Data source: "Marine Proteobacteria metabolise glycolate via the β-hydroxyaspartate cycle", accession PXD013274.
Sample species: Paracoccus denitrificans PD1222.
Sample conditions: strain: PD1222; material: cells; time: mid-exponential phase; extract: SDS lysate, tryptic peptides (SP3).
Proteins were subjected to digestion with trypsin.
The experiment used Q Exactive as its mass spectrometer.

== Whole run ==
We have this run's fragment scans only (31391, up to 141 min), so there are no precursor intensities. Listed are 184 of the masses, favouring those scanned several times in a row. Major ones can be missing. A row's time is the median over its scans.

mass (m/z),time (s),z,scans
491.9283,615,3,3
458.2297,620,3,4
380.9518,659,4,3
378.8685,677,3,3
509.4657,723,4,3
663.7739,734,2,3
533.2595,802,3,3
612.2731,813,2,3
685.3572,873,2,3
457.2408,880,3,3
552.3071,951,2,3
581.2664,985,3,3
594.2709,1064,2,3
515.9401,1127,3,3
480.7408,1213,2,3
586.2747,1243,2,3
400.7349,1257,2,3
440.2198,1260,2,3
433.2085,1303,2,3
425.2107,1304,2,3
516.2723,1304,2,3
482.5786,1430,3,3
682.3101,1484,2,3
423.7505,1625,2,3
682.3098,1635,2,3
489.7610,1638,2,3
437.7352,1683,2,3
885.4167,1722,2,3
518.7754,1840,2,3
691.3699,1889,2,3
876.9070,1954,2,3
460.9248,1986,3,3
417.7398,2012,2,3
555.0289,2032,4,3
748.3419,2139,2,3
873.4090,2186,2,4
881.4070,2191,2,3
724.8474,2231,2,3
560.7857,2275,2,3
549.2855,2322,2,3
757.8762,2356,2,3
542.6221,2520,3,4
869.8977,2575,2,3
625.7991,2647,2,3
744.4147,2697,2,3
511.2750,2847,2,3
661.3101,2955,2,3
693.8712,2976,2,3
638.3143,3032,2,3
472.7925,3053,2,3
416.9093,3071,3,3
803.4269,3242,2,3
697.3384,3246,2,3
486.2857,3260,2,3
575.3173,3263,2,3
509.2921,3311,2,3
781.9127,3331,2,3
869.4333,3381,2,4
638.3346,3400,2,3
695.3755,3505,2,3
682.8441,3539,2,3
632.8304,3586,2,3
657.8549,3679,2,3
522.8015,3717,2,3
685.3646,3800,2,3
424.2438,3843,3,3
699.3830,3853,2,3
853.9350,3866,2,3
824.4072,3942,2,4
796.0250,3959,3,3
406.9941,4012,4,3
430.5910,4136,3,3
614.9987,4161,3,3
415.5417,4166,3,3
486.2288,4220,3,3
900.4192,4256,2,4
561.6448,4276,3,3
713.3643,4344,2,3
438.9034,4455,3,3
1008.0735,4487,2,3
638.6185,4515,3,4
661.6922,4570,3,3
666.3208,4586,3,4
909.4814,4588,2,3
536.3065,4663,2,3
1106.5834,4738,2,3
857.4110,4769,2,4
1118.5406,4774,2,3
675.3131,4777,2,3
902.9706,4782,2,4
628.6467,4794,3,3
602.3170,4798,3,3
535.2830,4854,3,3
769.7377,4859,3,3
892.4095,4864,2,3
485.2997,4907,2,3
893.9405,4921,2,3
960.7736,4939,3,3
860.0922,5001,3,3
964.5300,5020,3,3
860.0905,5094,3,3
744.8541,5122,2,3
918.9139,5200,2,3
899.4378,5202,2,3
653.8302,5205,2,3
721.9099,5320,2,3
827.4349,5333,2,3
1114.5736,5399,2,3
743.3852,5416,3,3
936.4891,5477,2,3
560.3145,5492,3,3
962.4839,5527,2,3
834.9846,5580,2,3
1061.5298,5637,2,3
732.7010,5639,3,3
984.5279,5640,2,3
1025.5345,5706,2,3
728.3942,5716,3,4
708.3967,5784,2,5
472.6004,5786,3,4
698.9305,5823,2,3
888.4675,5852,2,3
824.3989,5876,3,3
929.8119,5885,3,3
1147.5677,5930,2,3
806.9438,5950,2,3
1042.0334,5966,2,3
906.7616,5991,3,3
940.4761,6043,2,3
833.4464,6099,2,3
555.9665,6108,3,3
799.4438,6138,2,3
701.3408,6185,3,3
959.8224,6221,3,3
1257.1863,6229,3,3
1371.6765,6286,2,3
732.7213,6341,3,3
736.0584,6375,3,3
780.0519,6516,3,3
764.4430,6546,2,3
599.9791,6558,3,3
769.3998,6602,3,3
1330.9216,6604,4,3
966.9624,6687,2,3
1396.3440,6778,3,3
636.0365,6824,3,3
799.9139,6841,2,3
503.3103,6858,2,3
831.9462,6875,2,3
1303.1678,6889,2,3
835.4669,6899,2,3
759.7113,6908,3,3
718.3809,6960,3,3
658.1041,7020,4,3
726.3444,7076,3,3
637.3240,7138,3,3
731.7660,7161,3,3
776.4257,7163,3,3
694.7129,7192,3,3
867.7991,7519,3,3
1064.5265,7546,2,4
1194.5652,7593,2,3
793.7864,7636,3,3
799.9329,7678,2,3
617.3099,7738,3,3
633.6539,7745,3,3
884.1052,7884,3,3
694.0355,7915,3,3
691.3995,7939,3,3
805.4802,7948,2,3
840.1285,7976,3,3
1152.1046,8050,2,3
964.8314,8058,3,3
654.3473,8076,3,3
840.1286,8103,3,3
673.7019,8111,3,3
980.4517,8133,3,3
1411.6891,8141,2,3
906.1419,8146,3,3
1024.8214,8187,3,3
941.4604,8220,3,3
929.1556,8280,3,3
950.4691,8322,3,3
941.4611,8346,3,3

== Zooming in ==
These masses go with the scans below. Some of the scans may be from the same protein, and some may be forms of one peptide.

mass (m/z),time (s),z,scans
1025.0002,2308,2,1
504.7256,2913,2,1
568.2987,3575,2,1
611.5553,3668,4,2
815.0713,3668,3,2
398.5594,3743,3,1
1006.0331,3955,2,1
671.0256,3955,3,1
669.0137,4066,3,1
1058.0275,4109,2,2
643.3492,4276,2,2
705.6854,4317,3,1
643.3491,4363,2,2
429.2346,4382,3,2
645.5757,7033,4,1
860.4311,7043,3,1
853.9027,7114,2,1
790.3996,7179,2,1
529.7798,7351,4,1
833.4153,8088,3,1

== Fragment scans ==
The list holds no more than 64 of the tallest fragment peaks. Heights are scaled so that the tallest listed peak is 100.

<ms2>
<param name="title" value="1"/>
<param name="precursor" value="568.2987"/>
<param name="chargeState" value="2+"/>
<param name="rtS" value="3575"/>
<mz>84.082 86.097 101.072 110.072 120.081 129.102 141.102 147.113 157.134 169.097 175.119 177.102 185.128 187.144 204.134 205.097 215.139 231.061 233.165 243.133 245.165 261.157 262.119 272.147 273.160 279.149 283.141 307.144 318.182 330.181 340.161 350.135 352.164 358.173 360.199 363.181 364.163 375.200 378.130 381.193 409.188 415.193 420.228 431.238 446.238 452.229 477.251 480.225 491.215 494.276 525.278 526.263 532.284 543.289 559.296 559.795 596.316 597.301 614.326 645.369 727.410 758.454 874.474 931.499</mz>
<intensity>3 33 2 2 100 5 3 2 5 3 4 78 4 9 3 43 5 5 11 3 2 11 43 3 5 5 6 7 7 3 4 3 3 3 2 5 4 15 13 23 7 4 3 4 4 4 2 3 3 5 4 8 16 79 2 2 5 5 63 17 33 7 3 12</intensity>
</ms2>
Proposed sequence: GFGFIAPANGGK
How sure: 99%
Source protein: Cold-shock DNA-binding protein family (Pden_3653, A1B876)
Identified fragments:
- y1, 147.113
- y2, 204.134
- y3, 261.157
- y4, 375.200
- y5, 446.238
- y6, 543.289
- y6++, 272.147
- y7, 614.326
- y8, 727.410
- y9, 874.474
- y10, 931.499
- b2, 205.097
- b3, 262.119
- b4, 409.188
- y1-H2O, 129.102
- y4-NH3, 358.173
- y6-NH3, 526.263
- y7-NH3, 597.301
- a2, 177.102
- a4, 381.193
- p-H2O++, 559.296
- internal AP-CO, 141.102
- internal IA-CO, 157.134
- internal AP, 169.097
- internal IA, 185.128
- internal PAN, 283.141
- internal GFI, 318.182
- internal PANG, 340.161
- internal FGF, 352.164
- imm K-NH3, 84.082
- imm L/I, 86.097
- imm F, 120.081
- p-H2O++ 13C, 559.795

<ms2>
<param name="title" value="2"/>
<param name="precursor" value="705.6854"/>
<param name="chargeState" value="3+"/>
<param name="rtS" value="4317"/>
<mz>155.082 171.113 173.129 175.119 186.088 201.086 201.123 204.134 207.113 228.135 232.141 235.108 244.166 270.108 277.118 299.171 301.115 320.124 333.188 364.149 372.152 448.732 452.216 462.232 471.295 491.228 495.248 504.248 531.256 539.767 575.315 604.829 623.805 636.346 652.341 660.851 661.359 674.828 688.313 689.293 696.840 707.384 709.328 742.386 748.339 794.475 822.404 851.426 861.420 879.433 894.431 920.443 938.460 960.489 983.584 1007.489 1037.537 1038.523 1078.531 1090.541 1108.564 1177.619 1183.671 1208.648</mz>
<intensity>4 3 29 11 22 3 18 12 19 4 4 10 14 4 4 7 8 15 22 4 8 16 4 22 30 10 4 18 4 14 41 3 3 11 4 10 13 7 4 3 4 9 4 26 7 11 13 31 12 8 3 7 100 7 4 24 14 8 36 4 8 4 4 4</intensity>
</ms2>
Proposed sequence: ANISHLADGQAVSFEIETGR
How sure: 99%
Source protein: Cold-shock DNA-binding protein family (Pden_3653, A1B876)
Identified fragments:
- y1, 175.119
- y2, 232.141
- y3, 333.188
- y4, 462.232
- y5, 575.315
- y7, 851.426
- y8, 938.460
- y9, 1037.537
- y10, 1108.564
- b2, 186.088
- b3, 299.171
- b6, 636.346
- b7, 707.384
- b8, 822.404
- b9, 879.433
- b10, 1007.489
- b10++, 504.248
- b11, 1078.531
- b11++, 539.767
- y8-H2O, 920.443
- y10-H2O, 1090.541
- b9-H2O, 861.420
- b10-H2O++, 495.248
- b11-NH3++, 531.256
- b13-H2O++, 623.805
- internal AV, 171.113
- internal IS-CO, 173.129
- internal IS, 201.123
- internal SF-CO, 207.113
- internal NI, 228.135
- internal SF, 235.108
- internal FE, 277.118
- internal DGQ, 301.115
- internal SFE, 364.149
- internal ADGQ, 372.152

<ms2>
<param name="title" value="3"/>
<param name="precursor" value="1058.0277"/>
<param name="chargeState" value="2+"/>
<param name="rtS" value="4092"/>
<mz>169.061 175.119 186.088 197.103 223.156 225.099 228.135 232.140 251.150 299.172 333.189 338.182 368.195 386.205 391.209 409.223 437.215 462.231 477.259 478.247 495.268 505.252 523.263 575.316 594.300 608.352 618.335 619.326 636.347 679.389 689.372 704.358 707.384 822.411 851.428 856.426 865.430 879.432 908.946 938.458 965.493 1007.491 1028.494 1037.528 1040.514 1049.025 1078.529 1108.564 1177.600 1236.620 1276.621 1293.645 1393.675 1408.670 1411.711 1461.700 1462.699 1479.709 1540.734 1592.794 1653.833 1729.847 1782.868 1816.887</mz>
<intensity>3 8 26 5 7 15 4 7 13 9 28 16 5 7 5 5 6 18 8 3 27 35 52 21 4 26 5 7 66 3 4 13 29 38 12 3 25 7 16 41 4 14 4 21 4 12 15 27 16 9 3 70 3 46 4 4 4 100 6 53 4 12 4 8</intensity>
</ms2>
Same neutral mass as scan 2, at another charge, but 4 min earlier. The peaks in common include that scan's y2, y3, y4, y5, y7, y8, y9 and y10.
Proposed sequence: ANISHLADGQAVSFEIETGR
How sure: 99%
Source protein: Cold-shock DNA-binding protein family (Pden_3653, A1B876)
Identified fragments:
- y1, 175.119
- y2, 232.140
- y3, 333.189
- y4, 462.231
- y5, 575.316
- y6, 704.358
- y7, 851.428
- y8, 938.458
- y9, 1037.528
- y10, 1108.564
- y11, 1236.620
- y12, 1293.645
- y13, 1408.670
- y14, 1479.709
- y15, 1592.794
- y16, 1729.847
- y16++, 865.430
- y17, 1816.887
- y17++, 908.946
- y18++, 965.493
- b2, 186.088
- b3, 299.172
- b4, 386.205
- b5, 523.263
- b6, 636.347
- b7, 707.384
- b8, 822.411
- b9, 879.432
- b10, 1007.491
- b11, 1078.529
- b12, 1177.600
- b14, 1411.711
- b15, 1540.734
- b16, 1653.833
- b17, 1782.868
- y12-NH3, 1276.621
- y14-H2O, 1461.700
- y16-H2O++, 856.426
- b2-NH3, 169.061
- b4-H2O, 368.195
- b5-H2O, 505.252
- b6-H2O, 618.335
- b6-NH3, 619.326
- b7-H2O, 689.372
- b14-H2O, 1393.675
- a5, 495.268
- a6, 608.352
- a7, 679.389
- p-H2O++, 1049.025
- internal SH-CO, 197.103
- internal HL-CO, 223.156
- internal SH, 225.099
- internal NI, 228.135
- internal HL, 251.150
- internal ISH, 338.182
- internal SHLA, 409.223
- internal HLAD, 437.215
- y14-H2O 13C, 1462.699

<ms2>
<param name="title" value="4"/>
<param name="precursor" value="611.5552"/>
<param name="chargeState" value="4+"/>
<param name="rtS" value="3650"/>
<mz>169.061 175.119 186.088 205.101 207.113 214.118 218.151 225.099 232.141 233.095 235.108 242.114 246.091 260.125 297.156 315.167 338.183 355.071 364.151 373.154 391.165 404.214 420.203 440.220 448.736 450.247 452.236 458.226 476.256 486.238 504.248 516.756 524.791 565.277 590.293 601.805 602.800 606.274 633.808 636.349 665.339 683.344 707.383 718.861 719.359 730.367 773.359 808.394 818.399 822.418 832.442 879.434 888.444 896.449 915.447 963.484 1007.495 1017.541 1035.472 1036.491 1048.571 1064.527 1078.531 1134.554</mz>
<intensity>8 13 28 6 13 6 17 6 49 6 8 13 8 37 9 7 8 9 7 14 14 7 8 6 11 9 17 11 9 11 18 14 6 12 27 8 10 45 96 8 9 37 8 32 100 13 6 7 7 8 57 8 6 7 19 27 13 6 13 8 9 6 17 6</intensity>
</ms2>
Against scan 3, the neutral mass is about 328.15 Da heavier. Recurring here: scan 3's b6, b7, b8, b9, b10, b11, y1 and y2.
Proposed sequence: ANISHLADGQAVSFEIETGRDGR
How sure: 99%
Source protein: Cold-shock DNA-binding protein family (Pden_3653, A1B876)
Identified fragments:
- y1, 175.119
- y2, 232.141
- y8++, 452.236
- y9++, 516.756
- y10++, 590.293
- y11++, 633.808
- y12++, 683.344
- y13++, 718.861
- b2, 186.088
- b6, 636.349
- b7, 707.383
- b8, 822.418
- b9, 879.434
- b9++, 440.220
- b10, 1007.495
- b10++, 504.248
- b11, 1078.531
- y4-NH3, 486.238
- y7-NH3, 773.359
- b2-NH3, 169.061
- internal SF-CO, 207.113
- internal SH, 225.099
- internal SF, 235.108
- internal NIS-H2O, 297.156
- internal NIS, 315.167
- internal ISH, 338.183
- internal SFE, 364.151

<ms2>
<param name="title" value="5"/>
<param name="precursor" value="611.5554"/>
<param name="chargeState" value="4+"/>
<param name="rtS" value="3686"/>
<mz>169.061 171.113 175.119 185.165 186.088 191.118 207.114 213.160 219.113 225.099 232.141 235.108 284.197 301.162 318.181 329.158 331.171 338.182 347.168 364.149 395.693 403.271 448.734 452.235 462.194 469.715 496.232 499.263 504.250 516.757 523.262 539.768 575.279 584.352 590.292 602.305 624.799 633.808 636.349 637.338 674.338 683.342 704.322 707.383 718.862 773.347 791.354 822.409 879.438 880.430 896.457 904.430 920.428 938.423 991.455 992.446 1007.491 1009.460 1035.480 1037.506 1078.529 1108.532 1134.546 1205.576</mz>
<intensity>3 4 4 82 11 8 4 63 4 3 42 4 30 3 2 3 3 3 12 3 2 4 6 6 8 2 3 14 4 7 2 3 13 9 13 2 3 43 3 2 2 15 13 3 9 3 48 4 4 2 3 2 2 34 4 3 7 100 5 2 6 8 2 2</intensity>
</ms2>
The same precursor as scan 4. The peaks in common include scan 4's y1, y2, y8++, y9++, y10++, y11++, y12++ and y13++.
Proposed sequence: ANISHLADGQAVSFEIETGRDGR
How sure: 99%
Source protein: Cold-shock DNA-binding protein family (Pden_3653, A1B876)
Identified fragments:
- y1, 175.119
- y2, 232.141
- y3, 347.168
- y6++, 331.171
- y7++, 395.693
- y8++, 452.235
- y9++, 516.757
- y10++, 590.292
- y11++, 633.808
- y12++, 683.342
- y13++, 718.862
- y17++, 904.430
- b2, 186.088
- b5, 523.262
- b6, 636.349
- b7, 707.383
- b8, 822.409
- b9, 879.438
- b10, 1007.491
- b10++, 504.250
- b11, 1078.529
- b11++, 539.768
- y3-H2O, 329.158
- y7-NH3, 773.347
- y11-H2O++, 624.799
- y12-H2O++, 674.338
- b2-NH3, 169.061
- internal ISH, 338.182
- internal SFE, 364.149

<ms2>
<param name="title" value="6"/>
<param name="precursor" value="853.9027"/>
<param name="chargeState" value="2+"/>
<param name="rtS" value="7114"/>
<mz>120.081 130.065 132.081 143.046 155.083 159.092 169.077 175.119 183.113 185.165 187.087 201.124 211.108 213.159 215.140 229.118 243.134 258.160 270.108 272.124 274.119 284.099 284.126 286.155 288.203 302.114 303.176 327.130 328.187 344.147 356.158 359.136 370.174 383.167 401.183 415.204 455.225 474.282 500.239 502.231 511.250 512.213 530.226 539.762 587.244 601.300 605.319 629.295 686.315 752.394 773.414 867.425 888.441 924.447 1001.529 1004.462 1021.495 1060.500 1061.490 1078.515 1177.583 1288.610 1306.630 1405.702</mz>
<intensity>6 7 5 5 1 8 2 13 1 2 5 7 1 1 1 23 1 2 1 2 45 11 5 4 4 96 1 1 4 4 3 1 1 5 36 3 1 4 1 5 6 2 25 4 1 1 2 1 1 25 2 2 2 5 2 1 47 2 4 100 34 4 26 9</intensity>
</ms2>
Proposed sequence: DWVEVGPGDFMWLR
How sure: 99%
Source protein: Cupin type-2 domain-containing protein (Pden_3794, A1B8L6)
Identified fragments:
- y1, 175.119
- y2, 288.203
- y3, 474.282
- y4, 605.319
- y5, 752.394
- y6, 867.425
- y7, 924.447
- y8, 1021.495
- y8++, 511.250
- y9, 1078.515
- y9++, 539.762
- y10, 1177.583
- y11, 1306.630
- y12, 1405.702
- b2, 302.114
- b3, 401.183
- b4, 530.226
- b5, 629.295
- b6, 686.315
- y8-NH3, 1004.462
- y9-H2O, 1060.500
- y9-NH3, 1061.490
- y11-H2O, 1288.610
- b3-H2O, 383.167
- b4-H2O, 512.213
- a2, 274.119
- a4, 502.231
- a5, 601.300
- internal GP, 155.083
- internal VE-CO, 201.124
- internal VE-H2O, 211.108
- internal VE, 229.118
- internal WV-CO, 258.160
- internal PGD, 270.108
- internal WV, 286.155
- internal GPGD, 327.130
- internal VEV, 328.187
- imm F, 120.081
- imm W, 159.092

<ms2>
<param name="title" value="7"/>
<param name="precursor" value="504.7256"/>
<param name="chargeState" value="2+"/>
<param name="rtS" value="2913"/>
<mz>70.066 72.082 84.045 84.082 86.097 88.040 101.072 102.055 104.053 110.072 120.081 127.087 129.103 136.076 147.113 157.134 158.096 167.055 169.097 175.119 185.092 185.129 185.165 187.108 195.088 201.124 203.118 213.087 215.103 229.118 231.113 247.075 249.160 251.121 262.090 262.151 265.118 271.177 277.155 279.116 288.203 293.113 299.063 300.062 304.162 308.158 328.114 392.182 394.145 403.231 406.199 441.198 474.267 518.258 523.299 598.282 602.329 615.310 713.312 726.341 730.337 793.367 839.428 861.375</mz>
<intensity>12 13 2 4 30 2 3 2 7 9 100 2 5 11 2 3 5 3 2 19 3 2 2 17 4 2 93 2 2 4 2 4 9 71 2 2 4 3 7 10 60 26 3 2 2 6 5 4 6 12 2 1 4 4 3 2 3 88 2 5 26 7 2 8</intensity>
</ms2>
Proposed sequence: FMDPDDLR
How sure: 99%
Source protein: Cupin type-2 domain-containing protein (Pden_3794, A1B8L6)
Identified fragments:
- y1, 175.119
- y2, 288.203
- y3, 403.231
- y4, 518.258
- y5, 615.310
- y5++, 308.158
- y6, 730.337
- y7, 861.375
- b2, 279.116
- b3, 394.145
- y2-NH3, 271.177
- y5-NH3, 598.282
- y6-NH3, 713.312
- a2, 251.121
- internal DP-CO, 185.092
- internal DP, 213.087
- internal MD, 247.075
- internal DPD, 328.114
- internal PDDL, 441.198
- imm P, 70.066
- imm L/I, 86.097
- imm D, 88.040
- imm M, 104.053
- imm F, 120.081
Likely also present: IDRPEDLAQAVER/3 at m/z 504.60, with b2 229.118, y2 304.162, y4 474.267, y5 602.329, b6 726.341, b7 839.428

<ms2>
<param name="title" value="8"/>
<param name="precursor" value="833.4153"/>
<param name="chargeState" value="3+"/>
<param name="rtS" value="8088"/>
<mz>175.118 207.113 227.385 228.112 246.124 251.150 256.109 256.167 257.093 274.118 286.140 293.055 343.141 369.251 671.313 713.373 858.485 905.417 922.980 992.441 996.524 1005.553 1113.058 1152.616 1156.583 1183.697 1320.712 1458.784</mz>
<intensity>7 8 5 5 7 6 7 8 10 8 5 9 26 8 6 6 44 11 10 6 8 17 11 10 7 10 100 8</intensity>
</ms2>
Proposed sequence: WSSFFTGDLHPAFFPLFTPQR
How sure: 90%
Source protein: Glutathione S-transferase, N-terminal domain (Pden_0332, A1AYV2)
Identified fragments:
- y1, 175.118
- y7, 858.485
- y8, 1005.553
- y9, 1152.616
- y11, 1320.712
- y19++, 1113.058
- y20++, 1156.583
- b2, 274.118
- b2-H2O, 256.109
- b3-H2O, 343.141
- a2, 246.124
- internal LH, 251.150
- internal GDL, 286.140

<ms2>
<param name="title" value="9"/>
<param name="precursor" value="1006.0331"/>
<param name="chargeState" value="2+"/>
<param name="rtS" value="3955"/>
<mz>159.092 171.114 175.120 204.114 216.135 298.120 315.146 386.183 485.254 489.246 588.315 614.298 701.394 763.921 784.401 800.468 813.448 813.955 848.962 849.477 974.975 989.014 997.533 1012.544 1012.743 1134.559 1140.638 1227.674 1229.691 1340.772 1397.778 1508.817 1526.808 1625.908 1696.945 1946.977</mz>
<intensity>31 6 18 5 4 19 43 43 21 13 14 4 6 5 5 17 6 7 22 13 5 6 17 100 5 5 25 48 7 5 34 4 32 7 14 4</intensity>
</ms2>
Proposed sequence: WQAVEGLSKPDVIVANER
How sure: 99%
Source protein: Cupin type-2 domain-containing protein (Pden_3794, A1B8L6)
Identified fragments:
- y1, 175.120
- y4, 489.246
- y5, 588.315
- y6, 701.394
- y7, 800.468
- y9, 1012.544
- y10, 1140.638
- y11, 1227.674
- y12, 1340.772
- y13, 1397.778
- y14, 1526.808
- y14++, 763.921
- y15, 1625.908
- y15++, 813.448
- y16, 1696.945
- y16++, 848.962
- b2, 315.146
- b3, 386.183
- b4, 485.254
- b5, 614.298
- b7, 784.401
- y14-H2O, 1508.817
- b2-NH3, 298.120
- p-NH3++, 997.533
- internal AV, 171.114
- internal SK, 216.135
- imm W, 159.092
- y15++ 13C, 813.955

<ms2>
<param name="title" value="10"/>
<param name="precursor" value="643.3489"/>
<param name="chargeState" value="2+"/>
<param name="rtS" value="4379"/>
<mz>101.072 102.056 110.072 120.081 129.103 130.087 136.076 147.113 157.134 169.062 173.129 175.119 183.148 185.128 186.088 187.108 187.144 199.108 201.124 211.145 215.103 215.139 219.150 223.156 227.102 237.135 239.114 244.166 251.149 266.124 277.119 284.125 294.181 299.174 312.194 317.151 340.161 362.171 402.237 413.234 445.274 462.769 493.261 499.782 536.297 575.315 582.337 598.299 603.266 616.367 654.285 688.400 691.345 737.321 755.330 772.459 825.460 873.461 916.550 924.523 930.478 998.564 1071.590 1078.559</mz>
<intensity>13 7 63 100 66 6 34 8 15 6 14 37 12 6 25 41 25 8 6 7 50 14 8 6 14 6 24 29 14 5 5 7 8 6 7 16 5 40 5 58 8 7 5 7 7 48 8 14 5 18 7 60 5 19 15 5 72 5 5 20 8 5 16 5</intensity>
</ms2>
Proposed sequence: DVFVHISALER
How sure: 99%
Source protein: Cold-shock DNA-binding protein family (Pden_3653, A1B876)
Identified fragments:
- y1, 175.119
- y5, 575.315
- y6, 688.400
- y7, 825.460
- y7++, 413.234
- y8, 924.523
- y8++, 462.769
- y9, 1071.590
- y9++, 536.297
- b2, 215.103
- b3, 362.171
- b5, 598.299
- a2, 187.108
- internal AL-CO, 157.134
- internal IS-CO, 173.129
- internal AL, 185.128
- internal IS, 201.124
- internal HI-CO, 223.156
- internal VH, 237.135
- internal HI, 251.149
- imm E, 102.056
- imm H, 110.072
- imm F, 120.081
Likely also present: THTQDATPLTLGQEFGGYAHQVAK/4 at m/z 643.32, with y1 147.113, b2 239.114, b3 340.161, y4 445.274, y5 582.337, b6 654.285, b7 755.330, y8 873.461, y9 930.478

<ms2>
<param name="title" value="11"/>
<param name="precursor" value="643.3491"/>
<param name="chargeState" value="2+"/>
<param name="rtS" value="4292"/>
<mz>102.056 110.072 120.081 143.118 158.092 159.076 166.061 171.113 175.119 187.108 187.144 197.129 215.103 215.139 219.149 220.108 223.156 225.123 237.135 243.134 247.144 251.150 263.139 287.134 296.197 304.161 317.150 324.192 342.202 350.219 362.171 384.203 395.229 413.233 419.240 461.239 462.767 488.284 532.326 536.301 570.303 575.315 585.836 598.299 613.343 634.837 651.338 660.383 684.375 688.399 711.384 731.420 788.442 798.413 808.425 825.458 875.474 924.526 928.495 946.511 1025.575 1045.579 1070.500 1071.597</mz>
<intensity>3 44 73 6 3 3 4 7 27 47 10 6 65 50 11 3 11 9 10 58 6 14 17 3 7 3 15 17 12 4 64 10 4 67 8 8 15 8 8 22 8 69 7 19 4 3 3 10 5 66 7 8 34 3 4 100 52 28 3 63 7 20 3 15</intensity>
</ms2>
The same precursor as scan 10. Recurring here: that scan's y5, y6, y7, y7++, y8, y8++, y9 and y9++.
Proposed sequence: DVFVHISALER
How sure: 99%
Source protein: Cold-shock DNA-binding protein family (Pden_3653, A1B876)
Identified fragments:
- y1, 175.119
- y2, 304.161
- y4, 488.284
- y5, 575.315
- y6, 688.399
- y7, 825.458
- y7++, 413.233
- y8, 924.526
- y8++, 462.767
- y9, 1071.597
- y9++, 536.301
- y10++, 585.836
- b2, 215.103
- b3, 362.171
- b4, 461.239
- b5, 598.299
- b6, 711.384
- b7, 798.413
- y1-NH3, 158.092
- y2-NH3, 287.134
- y7-NH3, 808.425
- a2, 187.108
- a5, 570.303
- p-NH3++, 634.837
- internal SA, 159.076
- internal LE-CO, 215.139
- internal VF-CO, 219.149
- internal HI-CO, 223.156
- internal LE-H2O, 225.123
- internal VH, 237.135
- internal LE, 243.134
- internal VF, 247.144
- internal HI, 251.150
- internal VHI, 350.219
- internal FVH, 384.203
- imm E, 102.056
- imm H, 110.072
- imm F, 120.081

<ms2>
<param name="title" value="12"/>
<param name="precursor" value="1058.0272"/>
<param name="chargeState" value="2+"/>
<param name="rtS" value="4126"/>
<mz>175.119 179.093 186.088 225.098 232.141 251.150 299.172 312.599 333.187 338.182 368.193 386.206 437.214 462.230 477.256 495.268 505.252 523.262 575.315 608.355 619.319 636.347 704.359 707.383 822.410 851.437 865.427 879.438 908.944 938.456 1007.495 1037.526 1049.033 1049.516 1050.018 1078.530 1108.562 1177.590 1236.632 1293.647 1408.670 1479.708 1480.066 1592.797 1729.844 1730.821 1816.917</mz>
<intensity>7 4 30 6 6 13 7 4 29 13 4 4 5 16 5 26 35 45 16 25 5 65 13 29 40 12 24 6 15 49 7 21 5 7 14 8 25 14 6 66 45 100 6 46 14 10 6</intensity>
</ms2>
The same precursor as scan 3. The peaks in common include that scan's y11, y12, y13, y14, y15, y16, y16++ and y17++.
Proposed sequence: ANISHLADGQAVSFEIETGR
How sure: 99%
Source protein: Cold-shock DNA-binding protein family (Pden_3653, A1B876)
Identified fragments:
- y1, 175.119
- y2, 232.141
- y3, 333.187
- y4, 462.230
- y5, 575.315
- y6, 704.359
- y7, 851.437
- y8, 938.456
- y9, 1037.526
- y10, 1108.562
- y11, 1236.632
- y12, 1293.647
- y13, 1408.670
- y14, 1479.708
- y15, 1592.797
- y16, 1729.844
- y16++, 865.427
- y17++, 908.944
- b2, 186.088
- b3, 299.172
- b4, 386.206
- b5, 523.262
- b6, 636.347
- b7, 707.383
- b8, 822.410
- b9, 879.438
- b10, 1007.495
- b11, 1078.530
- b12, 1177.590
- b4-H2O, 368.193
- b5-H2O, 505.252
- b6-NH3, 619.319
- a5, 495.268
- a6, 608.355
- p-H2O++, 1049.033
- p-NH3++, 1049.516
- internal SH, 225.098
- internal HL, 251.150
- internal ISH, 338.182
- internal HLAD, 437.214
- p-NH3++ 13C, 1050.018

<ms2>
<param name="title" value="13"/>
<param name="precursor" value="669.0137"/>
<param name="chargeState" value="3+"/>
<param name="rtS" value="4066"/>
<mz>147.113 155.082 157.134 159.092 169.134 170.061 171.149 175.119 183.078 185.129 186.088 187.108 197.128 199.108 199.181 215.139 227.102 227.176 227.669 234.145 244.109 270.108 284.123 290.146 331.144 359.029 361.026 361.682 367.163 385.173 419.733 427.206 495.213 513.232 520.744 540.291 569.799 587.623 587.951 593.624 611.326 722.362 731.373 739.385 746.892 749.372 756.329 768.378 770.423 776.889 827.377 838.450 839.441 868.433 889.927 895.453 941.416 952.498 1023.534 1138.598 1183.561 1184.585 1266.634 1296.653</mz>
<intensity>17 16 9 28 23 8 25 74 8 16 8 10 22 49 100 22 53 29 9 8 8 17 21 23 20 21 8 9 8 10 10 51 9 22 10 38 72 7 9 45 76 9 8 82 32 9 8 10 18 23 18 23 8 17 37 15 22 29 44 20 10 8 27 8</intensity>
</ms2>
Proposed sequence: LLPEGTQGWANVQALHDR
How sure: 99%
Source protein: Glutathione S-transferase, N-terminal domain (Pden_0332, A1AYV2)
Identified fragments:
- y1, 175.119
- y2, 290.146
- y3, 427.206
- y4, 540.291
- y5, 611.326
- y7, 838.450
- y7++, 419.733
- y8, 952.498
- y9, 1023.534
- y14++, 776.889
- y16++, 889.927
- y16+++, 593.624
- b2, 227.176
- b12, 1266.634
- y6-NH3++, 361.682
- y14-NH3++, 768.378
- b7-NH3, 722.362
- a2, 199.181
- internal AL-CO, 157.134
- internal AL, 185.129
- internal QG, 186.088
- internal PE-CO, 199.108
- internal PE, 227.102
- internal GW, 244.109
- internal PEG, 284.123
- internal PEGT, 385.173
- internal PEGTQ, 513.232
- imm W, 159.092

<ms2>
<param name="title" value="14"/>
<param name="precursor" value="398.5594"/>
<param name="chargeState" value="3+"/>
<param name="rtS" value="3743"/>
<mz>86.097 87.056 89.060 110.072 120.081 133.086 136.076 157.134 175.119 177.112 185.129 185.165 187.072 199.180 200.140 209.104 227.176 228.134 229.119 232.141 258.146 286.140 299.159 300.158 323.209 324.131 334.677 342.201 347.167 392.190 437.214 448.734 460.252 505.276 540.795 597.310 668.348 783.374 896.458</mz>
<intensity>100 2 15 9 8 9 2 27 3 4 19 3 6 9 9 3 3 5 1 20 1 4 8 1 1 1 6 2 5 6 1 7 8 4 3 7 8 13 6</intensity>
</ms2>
Proposed sequence: LALLDAHLDGR
How sure: 99%
Source protein: Glutathione S-transferase, N-terminal domain (Pden_0332, A1AYV2)
Identified fragments:
- y1, 175.119
- y2, 232.141
- y3, 347.167
- y4, 460.252
- y5, 597.310
- y5++, 299.159
- y6, 668.348
- y6++, 334.677
- y7, 783.374
- y7++, 392.190
- y8, 896.458
- y8++, 448.734
- y9++, 505.276
- y10++, 540.795
- b2, 185.129
- a2, 157.134
- internal DA, 187.072
- internal LL-CO, 199.180
- internal AH, 209.104
- internal LL, 227.176
- internal LD, 229.119
- internal LDG, 286.140
- internal LDA, 300.158
- internal DAH, 324.131
- internal LLD, 342.201
- internal LDAH, 437.214
- imm L/I, 86.097
- imm H, 110.072

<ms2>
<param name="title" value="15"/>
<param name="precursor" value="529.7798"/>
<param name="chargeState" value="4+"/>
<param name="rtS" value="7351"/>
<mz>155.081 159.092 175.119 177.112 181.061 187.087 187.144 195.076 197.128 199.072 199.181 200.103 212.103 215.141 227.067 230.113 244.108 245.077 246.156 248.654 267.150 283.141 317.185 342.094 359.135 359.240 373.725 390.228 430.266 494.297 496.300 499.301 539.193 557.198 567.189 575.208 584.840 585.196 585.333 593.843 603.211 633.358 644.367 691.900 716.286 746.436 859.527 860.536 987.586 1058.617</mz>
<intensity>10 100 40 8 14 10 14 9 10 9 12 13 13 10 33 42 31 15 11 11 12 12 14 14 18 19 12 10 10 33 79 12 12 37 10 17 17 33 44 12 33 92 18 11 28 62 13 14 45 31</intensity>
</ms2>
Proposed sequence: EDDGWILTQAGAILHHLAR
How sure: 99%
Source protein: Glutathione S-transferase, N-terminal domain (Pden_0332, A1AYV2)
Identified fragments:
- y1, 175.119
- y2, 246.156
- y3, 359.240
- y4, 496.300
- y4++, 248.654
- y5, 633.358
- y5++, 317.185
- y6, 746.436
- y6++, 373.725
- y7, 859.527
- y7++, 430.266
- y9, 987.586
- y9++, 494.297
- y10, 1058.617
- y11++, 593.843
- y12++, 644.367
- b2, 245.077
- b5, 603.211
- b6, 716.286
- y11-NH3++, 585.333
- y13-H2O++, 691.900
- b2-H2O, 227.067
- b3-H2O, 342.094
- b5-H2O, 585.196
- a5, 575.208
- internal LT-CO, 187.144
- internal LT-H2O, 197.128
- internal QA, 200.103
- internal TQ-H2O, 212.103
- internal LT, 215.141
- internal TQ, 230.113
- internal GW, 244.108
- internal DGW, 359.135
- imm W, 159.092
- y7 13C, 860.536

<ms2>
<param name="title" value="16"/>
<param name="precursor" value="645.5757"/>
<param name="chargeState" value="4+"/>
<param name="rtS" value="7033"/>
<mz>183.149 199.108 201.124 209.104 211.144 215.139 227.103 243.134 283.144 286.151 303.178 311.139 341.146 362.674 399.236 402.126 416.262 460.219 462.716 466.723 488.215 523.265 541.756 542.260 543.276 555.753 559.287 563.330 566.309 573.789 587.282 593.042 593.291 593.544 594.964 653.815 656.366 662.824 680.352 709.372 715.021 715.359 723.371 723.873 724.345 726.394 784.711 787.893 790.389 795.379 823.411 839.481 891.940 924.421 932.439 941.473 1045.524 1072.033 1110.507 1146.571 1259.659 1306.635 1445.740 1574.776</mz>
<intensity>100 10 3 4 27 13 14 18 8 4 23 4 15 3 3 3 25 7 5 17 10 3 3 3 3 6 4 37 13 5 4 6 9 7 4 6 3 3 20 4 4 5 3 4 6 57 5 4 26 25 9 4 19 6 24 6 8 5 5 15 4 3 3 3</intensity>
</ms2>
Proposed sequence: PLPENFVHAEWITLHDNPFFR
How sure: 90%
Identified fragments:
- y4, 566.309
- y5, 680.352
- y6, 795.379
- y7, 932.439
- y7++, 466.723
- y8, 1045.524
- y8++, 523.265
- y9, 1146.571
- y9++, 573.789
- y10, 1259.659
- y11, 1445.740
- y11++, 723.371
- y12, 1574.776
- y12++, 787.893
- y13++, 823.411
- y14++, 891.940
- y14+++, 594.964
- y15++, 941.473
- y17++, 1072.033
- y17+++, 715.021
- y19+++, 790.389
- y19++++, 593.042
- b2, 211.144
- a2, 183.149
- internal PE-CO, 199.108
- internal HA, 209.104
- internal IT, 215.139
- internal PE, 227.103
- internal PEN, 341.146
- internal PENF, 488.215
- internal PENFV, 587.282
- internal PENFVH, 724.345
- y19++++ 13C, 593.291
- y19++++ 13C2, 593.544
- y17+++ 13C, 715.359
- y11++ 13C, 723.873

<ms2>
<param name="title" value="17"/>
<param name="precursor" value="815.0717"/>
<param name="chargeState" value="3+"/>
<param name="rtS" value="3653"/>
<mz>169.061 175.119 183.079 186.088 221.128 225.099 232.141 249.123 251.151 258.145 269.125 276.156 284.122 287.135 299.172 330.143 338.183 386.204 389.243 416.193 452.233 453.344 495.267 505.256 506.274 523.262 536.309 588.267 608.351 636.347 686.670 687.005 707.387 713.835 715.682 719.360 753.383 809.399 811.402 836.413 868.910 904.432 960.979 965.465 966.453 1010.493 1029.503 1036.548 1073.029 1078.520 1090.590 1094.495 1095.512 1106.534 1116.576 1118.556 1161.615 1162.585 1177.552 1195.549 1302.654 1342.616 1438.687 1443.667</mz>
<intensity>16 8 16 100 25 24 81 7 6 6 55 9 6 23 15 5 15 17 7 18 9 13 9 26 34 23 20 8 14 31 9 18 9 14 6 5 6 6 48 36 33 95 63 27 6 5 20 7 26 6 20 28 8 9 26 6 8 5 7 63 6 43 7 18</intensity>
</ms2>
The same neutral mass as scan 5, at another charge. Shared peaks include scan 5's b5, b6, b7, b11, y1, y2, y8++ and y17++.
Proposed sequence: ANISHLADGQAVSFEIETGRDGR
How sure: 99%
Source protein: Cold-shock DNA-binding protein family (Pden_3653, A1B876)
Identified fragments:
- y1, 175.119
- y2, 232.141
- y8++, 452.233
- y15++, 811.402
- y16++, 868.910
- y17++, 904.432
- y18++, 960.979
- y19++, 1029.503
- y20++, 1073.029
- y20+++, 715.682
- b2, 186.088
- b3, 299.172
- b4, 386.204
- b5, 523.262
- b6, 636.347
- b7, 707.387
- b11, 1078.520
- b21++, 1106.534
- y3-NH3, 330.143
- b2-NH3, 169.061
- b5-H2O, 505.256
- a5, 495.267
- a6, 608.351
- p-NH3+++, 809.399
- internal SH, 225.099
- internal HL, 251.151
- internal AVS, 258.145
- internal ISH, 338.183
Likely also present: NATFTEEGNEFLEK/2 at m/z 814.88, with y2 276.156, b3 287.135, y4 536.309, y7 836.413, y9 1094.495, y10 1195.549, y11 1342.616, y12 1443.667

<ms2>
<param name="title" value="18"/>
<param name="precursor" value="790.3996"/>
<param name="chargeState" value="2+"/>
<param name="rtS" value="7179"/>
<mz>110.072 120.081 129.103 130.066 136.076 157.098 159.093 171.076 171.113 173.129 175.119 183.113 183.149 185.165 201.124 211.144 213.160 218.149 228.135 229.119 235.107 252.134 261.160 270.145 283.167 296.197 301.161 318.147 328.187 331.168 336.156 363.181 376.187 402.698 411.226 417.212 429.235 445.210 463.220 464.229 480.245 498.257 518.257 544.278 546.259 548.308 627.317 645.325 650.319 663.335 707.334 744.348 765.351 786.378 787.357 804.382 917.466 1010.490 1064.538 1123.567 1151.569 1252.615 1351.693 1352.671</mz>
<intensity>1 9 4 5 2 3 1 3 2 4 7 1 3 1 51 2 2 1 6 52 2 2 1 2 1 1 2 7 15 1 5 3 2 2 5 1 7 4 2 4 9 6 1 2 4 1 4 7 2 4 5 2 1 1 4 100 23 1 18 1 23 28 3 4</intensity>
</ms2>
Proposed sequence: DIVTSFLPGWTGMR
How sure: 99%
Source protein: Cupin type-2 domain-containing protein (Pden_3794, A1B8L6)
Identified fragments:
- y1, 175.119
- y3, 363.181
- y4, 464.229
- y6, 707.334
- y7, 804.382
- y7++, 402.698
- y8, 917.466
- y9, 1064.538
- y10, 1151.569
- y11, 1252.615
- y12, 1351.693
- b2, 229.119
- b3, 328.187
- b4, 429.235
- b6, 663.335
- y7-H2O, 786.378
- y7-NH3, 787.357
- b4-H2O, 411.226
- b5-H2O, 498.257
- b6-H2O, 645.325
- a2, 201.124
- internal LP-CO, 183.149
- internal IV-CO, 185.165
- internal LP, 211.144
- internal IV, 213.160
- internal SF, 235.107
- internal FL, 261.160
- internal TSF-H2O, 318.147
- internal TSF, 336.156
- imm F, 120.081
- imm W, 159.093

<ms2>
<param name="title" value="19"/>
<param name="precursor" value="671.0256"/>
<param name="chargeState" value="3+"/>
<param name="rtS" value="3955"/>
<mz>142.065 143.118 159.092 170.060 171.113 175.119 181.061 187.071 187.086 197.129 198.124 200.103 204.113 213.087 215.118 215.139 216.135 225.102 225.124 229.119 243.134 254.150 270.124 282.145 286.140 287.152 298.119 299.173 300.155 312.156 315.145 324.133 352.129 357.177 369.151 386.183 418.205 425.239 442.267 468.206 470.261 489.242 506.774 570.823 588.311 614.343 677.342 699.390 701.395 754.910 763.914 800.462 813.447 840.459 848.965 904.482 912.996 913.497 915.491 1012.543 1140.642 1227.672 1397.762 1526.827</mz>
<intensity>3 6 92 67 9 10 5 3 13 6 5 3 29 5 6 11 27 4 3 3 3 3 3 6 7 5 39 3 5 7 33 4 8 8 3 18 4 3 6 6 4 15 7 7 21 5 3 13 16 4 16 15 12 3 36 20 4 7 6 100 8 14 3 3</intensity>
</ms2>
The same neutral mass as scan 9, in a different charge state and at about the same time. The peaks in common include scan 9's y7, y9, y10, y11, y14, y14++, y15++ and y16++.
Proposed sequence: WQAVEGLSKPDVIVANER
How sure: 99%
Source protein: Cupin type-2 domain-containing protein (Pden_3794, A1B8L6)
Identified fragments:
- y1, 175.119
- y3, 418.205
- y4, 489.242
- y5, 588.311
- y6, 701.395
- y7, 800.462
- y8, 915.491
- y9, 1012.543
- y9++, 506.774
- y10, 1140.642
- y10++, 570.823
- y11, 1227.672
- y11++, 614.343
- y13++, 699.390
- y14, 1526.827
- y14++, 763.914
- y15++, 813.447
- y16++, 848.965
- y17++, 912.996
- b2, 315.145
- b3, 386.183
- y14-H2O++, 754.910
- y16-NH3++, 840.459
- y17-NH3++, 904.482
- b2-NH3, 298.119
- a2, 287.152
- internal AV-CO, 143.118
- internal AV, 171.113
- internal EG, 187.071
- internal SK-H2O, 198.124
- internal QA, 200.103
- internal PD, 213.087
- internal SK, 216.135
- internal VE, 229.119
- internal AVE-H2O, 282.145
- internal VEG, 286.140
- internal QAV, 299.173
- internal AVE, 300.155
- internal PDV, 312.156
- internal AVEG, 357.177
- internal PDVI, 425.239
- imm W, 159.092
- y17++ 13C, 913.497

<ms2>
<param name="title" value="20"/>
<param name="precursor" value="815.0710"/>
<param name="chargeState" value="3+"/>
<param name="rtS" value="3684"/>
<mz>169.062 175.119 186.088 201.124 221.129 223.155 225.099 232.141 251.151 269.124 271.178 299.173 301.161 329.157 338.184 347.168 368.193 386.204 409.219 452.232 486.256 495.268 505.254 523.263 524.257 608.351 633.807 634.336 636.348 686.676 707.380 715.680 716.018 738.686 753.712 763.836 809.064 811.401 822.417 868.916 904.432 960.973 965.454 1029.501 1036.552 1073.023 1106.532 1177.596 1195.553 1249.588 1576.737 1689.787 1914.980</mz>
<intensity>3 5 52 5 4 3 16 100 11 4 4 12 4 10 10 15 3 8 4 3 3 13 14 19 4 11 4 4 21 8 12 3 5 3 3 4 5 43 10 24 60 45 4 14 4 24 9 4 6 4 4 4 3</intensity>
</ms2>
The same neutral mass as scan 4, in a different charge state. Recurring here: scan 4's b2, b6, b7, b8, y1, y2, y8++ and y11++.
Proposed sequence: ANISHLADGQAVSFEIETGRDGR
How sure: 99%
Source protein: Cold-shock DNA-binding protein family (Pden_3653, A1B876)
Identified fragments:
- y1, 175.119
- y2, 232.141
- y3, 347.168
- y8++, 452.232
- y11++, 633.807
- y15++, 811.401
- y16++, 868.916
- y17++, 904.432
- y18++, 960.973
- y19++, 1029.501
- y20++, 1073.023
- y20+++, 715.680
- b2, 186.088
- b3, 299.173
- b4, 386.204
- b5, 523.263
- b6, 636.348
- b7, 707.380
- b8, 822.417
- b12, 1177.596
- b21++, 1106.532
- y3-H2O, 329.157
- y11-NH3, 1249.588
- b2-NH3, 169.062
- b4-H2O, 368.193
- b5-H2O, 505.254
- a3, 271.178
- a5, 495.268
- a6, 608.351
- p-H2O+++, 809.064
- internal IS, 201.124
- internal HL-CO, 223.155
- internal SH, 225.099
- internal HL, 251.151
- internal ISH, 338.184
- internal SHLA, 409.219
- y20+++ 13C, 716.018

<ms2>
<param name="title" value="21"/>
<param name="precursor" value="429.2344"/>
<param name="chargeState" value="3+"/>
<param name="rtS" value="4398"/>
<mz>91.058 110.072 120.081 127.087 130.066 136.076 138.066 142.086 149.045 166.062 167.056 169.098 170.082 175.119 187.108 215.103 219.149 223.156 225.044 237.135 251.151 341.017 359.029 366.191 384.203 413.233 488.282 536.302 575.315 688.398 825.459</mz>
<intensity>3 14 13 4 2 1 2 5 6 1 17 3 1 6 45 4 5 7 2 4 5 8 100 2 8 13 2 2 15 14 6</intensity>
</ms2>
The same neutral mass as scan 10, in a different charge state and at about the same time. Recurring here: that scan's b2, y1, y5, y6, y7, y7++ and y9++.
Proposed sequence: DVFVHISALER
How sure: 99%
Source protein: Cold-shock DNA-binding protein family (Pden_3653, A1B876)
Identified fragments:
- y1, 175.119
- y4, 488.282
- y5, 575.315
- y6, 688.398
- y7, 825.459
- y7++, 413.233
- y9++, 536.302
- b2, 215.103
- a2, 187.108
- internal HI-CO, 223.156
- internal VH, 237.135
- internal HI, 251.151
- internal FVH, 384.203
- imm H, 110.072
- imm F, 120.081

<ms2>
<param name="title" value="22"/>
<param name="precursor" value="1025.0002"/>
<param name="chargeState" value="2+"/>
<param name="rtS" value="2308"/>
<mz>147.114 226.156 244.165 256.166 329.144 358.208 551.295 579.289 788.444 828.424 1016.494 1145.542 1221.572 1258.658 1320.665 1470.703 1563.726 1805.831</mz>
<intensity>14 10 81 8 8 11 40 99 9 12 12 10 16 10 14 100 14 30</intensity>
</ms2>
Proposed sequence: AALADHPDLTTDVNEQNPK
How sure: 99%
Source protein: GCN5-related N-acetyltransferase (Pden_0122, A1AY95)
Identified fragments:
- y1, 147.114
- y2, 244.165
- y3, 358.208
- y7, 828.424
- y10, 1145.542
- y13, 1470.703
- b3, 256.166
- b6, 579.289
- b12, 1221.572
- b15, 1563.726
- b17, 1805.831
- y2-H2O, 226.156
- a6, 551.295
- p-NH3++, 1016.494
- internal DVN, 329.144

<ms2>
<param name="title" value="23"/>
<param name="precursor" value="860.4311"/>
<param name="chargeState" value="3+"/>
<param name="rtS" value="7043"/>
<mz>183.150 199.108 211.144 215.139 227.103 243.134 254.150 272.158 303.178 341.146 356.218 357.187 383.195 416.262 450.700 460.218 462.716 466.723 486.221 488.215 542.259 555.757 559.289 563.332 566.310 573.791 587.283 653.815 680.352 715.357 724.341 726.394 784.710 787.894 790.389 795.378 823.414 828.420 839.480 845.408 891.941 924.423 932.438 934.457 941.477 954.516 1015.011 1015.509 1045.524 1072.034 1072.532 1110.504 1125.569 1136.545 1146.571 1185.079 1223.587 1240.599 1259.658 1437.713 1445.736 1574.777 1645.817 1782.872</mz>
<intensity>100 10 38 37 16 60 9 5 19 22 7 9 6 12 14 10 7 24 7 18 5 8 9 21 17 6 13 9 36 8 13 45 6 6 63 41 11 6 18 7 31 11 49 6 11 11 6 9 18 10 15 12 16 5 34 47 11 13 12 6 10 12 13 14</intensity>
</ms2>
The same neutral mass as scan 16, in a different charge state and at about the same time. Recurring here: scan 16's y11, y12, y12++, y13++, y14++, y15++, y17++ and y19+++.
Proposed sequence: PLPENFVHAEWITLHDNPFFR
How sure: 90%
Identified fragments:
- y4, 566.310
- y5, 680.352
- y6, 795.378
- y7, 932.438
- y7++, 466.723
- y8, 1045.524
- y9, 1146.571
- y9++, 573.791
- y10, 1259.658
- y11, 1445.736
- y12, 1574.777
- y12++, 787.894
- y13, 1645.817
- y13++, 823.414
- y14, 1782.872
- y14++, 891.941
- y15++, 941.477
- y16++, 1015.011
- y17++, 1072.034
- y18++, 1136.545
- y19++, 1185.079
- y19+++, 790.389
- b2, 211.144
- a2, 183.150
- internal PE-CO, 199.108
- internal IT, 215.139
- internal PE, 227.103
- internal PEN, 341.146
- internal PENF, 488.215
- internal PENFV, 587.283
- internal PENFVH, 724.341
- y16++ 13C, 1015.509
- y17++ 13C, 1072.532

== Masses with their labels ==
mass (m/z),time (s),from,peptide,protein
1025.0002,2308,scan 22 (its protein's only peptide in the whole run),AALADHPDLTTDVNEQNPK,GCN5-related N-acetyltransferase (A1AY95) (rests on one peptide)
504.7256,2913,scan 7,FMDPDDLR,Cupin type-2 domain-containing protein (A1B8L6)
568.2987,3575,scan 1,GFGFIAPANGGK,Cold-shock DNA-binding protein family (A1B876)
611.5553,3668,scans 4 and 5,ANISHLADGQAVSFEIETGRDGR,Cold-shock DNA-binding protein family (A1B876)
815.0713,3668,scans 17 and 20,ANISHLADGQAVSFEIETGRDGR,Cold-shock DNA-binding protein family (A1B876)
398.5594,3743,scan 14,LALLDAHLDGR,"Glutathione S-transferase, N-terminal domain (A1AYV2)"
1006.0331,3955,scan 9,WQAVEGLSKPDVIVANER,Cupin type-2 domain-containing protein (A1B8L6)
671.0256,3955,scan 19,WQAVEGLSKPDVIVANER,Cupin type-2 domain-containing protein (A1B8L6)
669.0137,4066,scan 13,LLPEGTQGWANVQALHDR,"Glutathione S-transferase, N-terminal domain (A1AYV2)"
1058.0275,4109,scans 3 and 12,ANISHLADGQAVSFEIETGR,Cold-shock DNA-binding protein family (A1B876)
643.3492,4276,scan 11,DVFVHISALER,Cold-shock DNA-binding protein family (A1B876)
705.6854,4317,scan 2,ANISHLADGQAVSFEIETGR,Cold-shock DNA-binding protein family (A1B876)
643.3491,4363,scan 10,DVFVHISALER,Cold-shock DNA-binding protein family (A1B876)
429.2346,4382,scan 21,DVFVHISALER,Cold-shock DNA-binding protein family (A1B876)
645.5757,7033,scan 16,PLPENFVHAEWITLHDNPFFR,-
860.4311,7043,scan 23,PLPENFVHAEWITLHDNPFFR,-
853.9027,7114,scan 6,DWVEVGPGDFMWLR,Cupin type-2 domain-containing protein (A1B8L6)
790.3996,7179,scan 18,DIVTSFLPGWTGMR,Cupin type-2 domain-containing protein (A1B8L6)
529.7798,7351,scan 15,EDDGWILTQAGAILHHLAR,"Glutathione S-transferase, N-terminal domain (A1AYV2)"
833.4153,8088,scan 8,WSSFFTGDLHPAFFPLFTPQR,"Glutathione S-transferase, N-terminal domain (A1AYV2)"

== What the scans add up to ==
- Scans 1, 2, 3, 4, 5, 10, 11, 12, 17, 20 and 21: 4 peptides of Cold-shock DNA-binding protein family (Pden_3653, A1B876). These scans cover residues 26-71 of its 80 residues.
- Scans 6, 7, 9, 18 and 19: 4 peptides of Cupin type-2 domain-containing protein (Pden_3794, A1B8L6). These scans cover residues 42-55, 146-163, 182-189 and 231-244 of its 275 residues.
- Scans 8, 13, 14 and 15: 4 peptides of Glutathione S-transferase, N-terminal domain (Pden_0332, A1AYV2). These scans cover residues 52-70, 92-112, 137-147 and 171-188 of its 205 residues.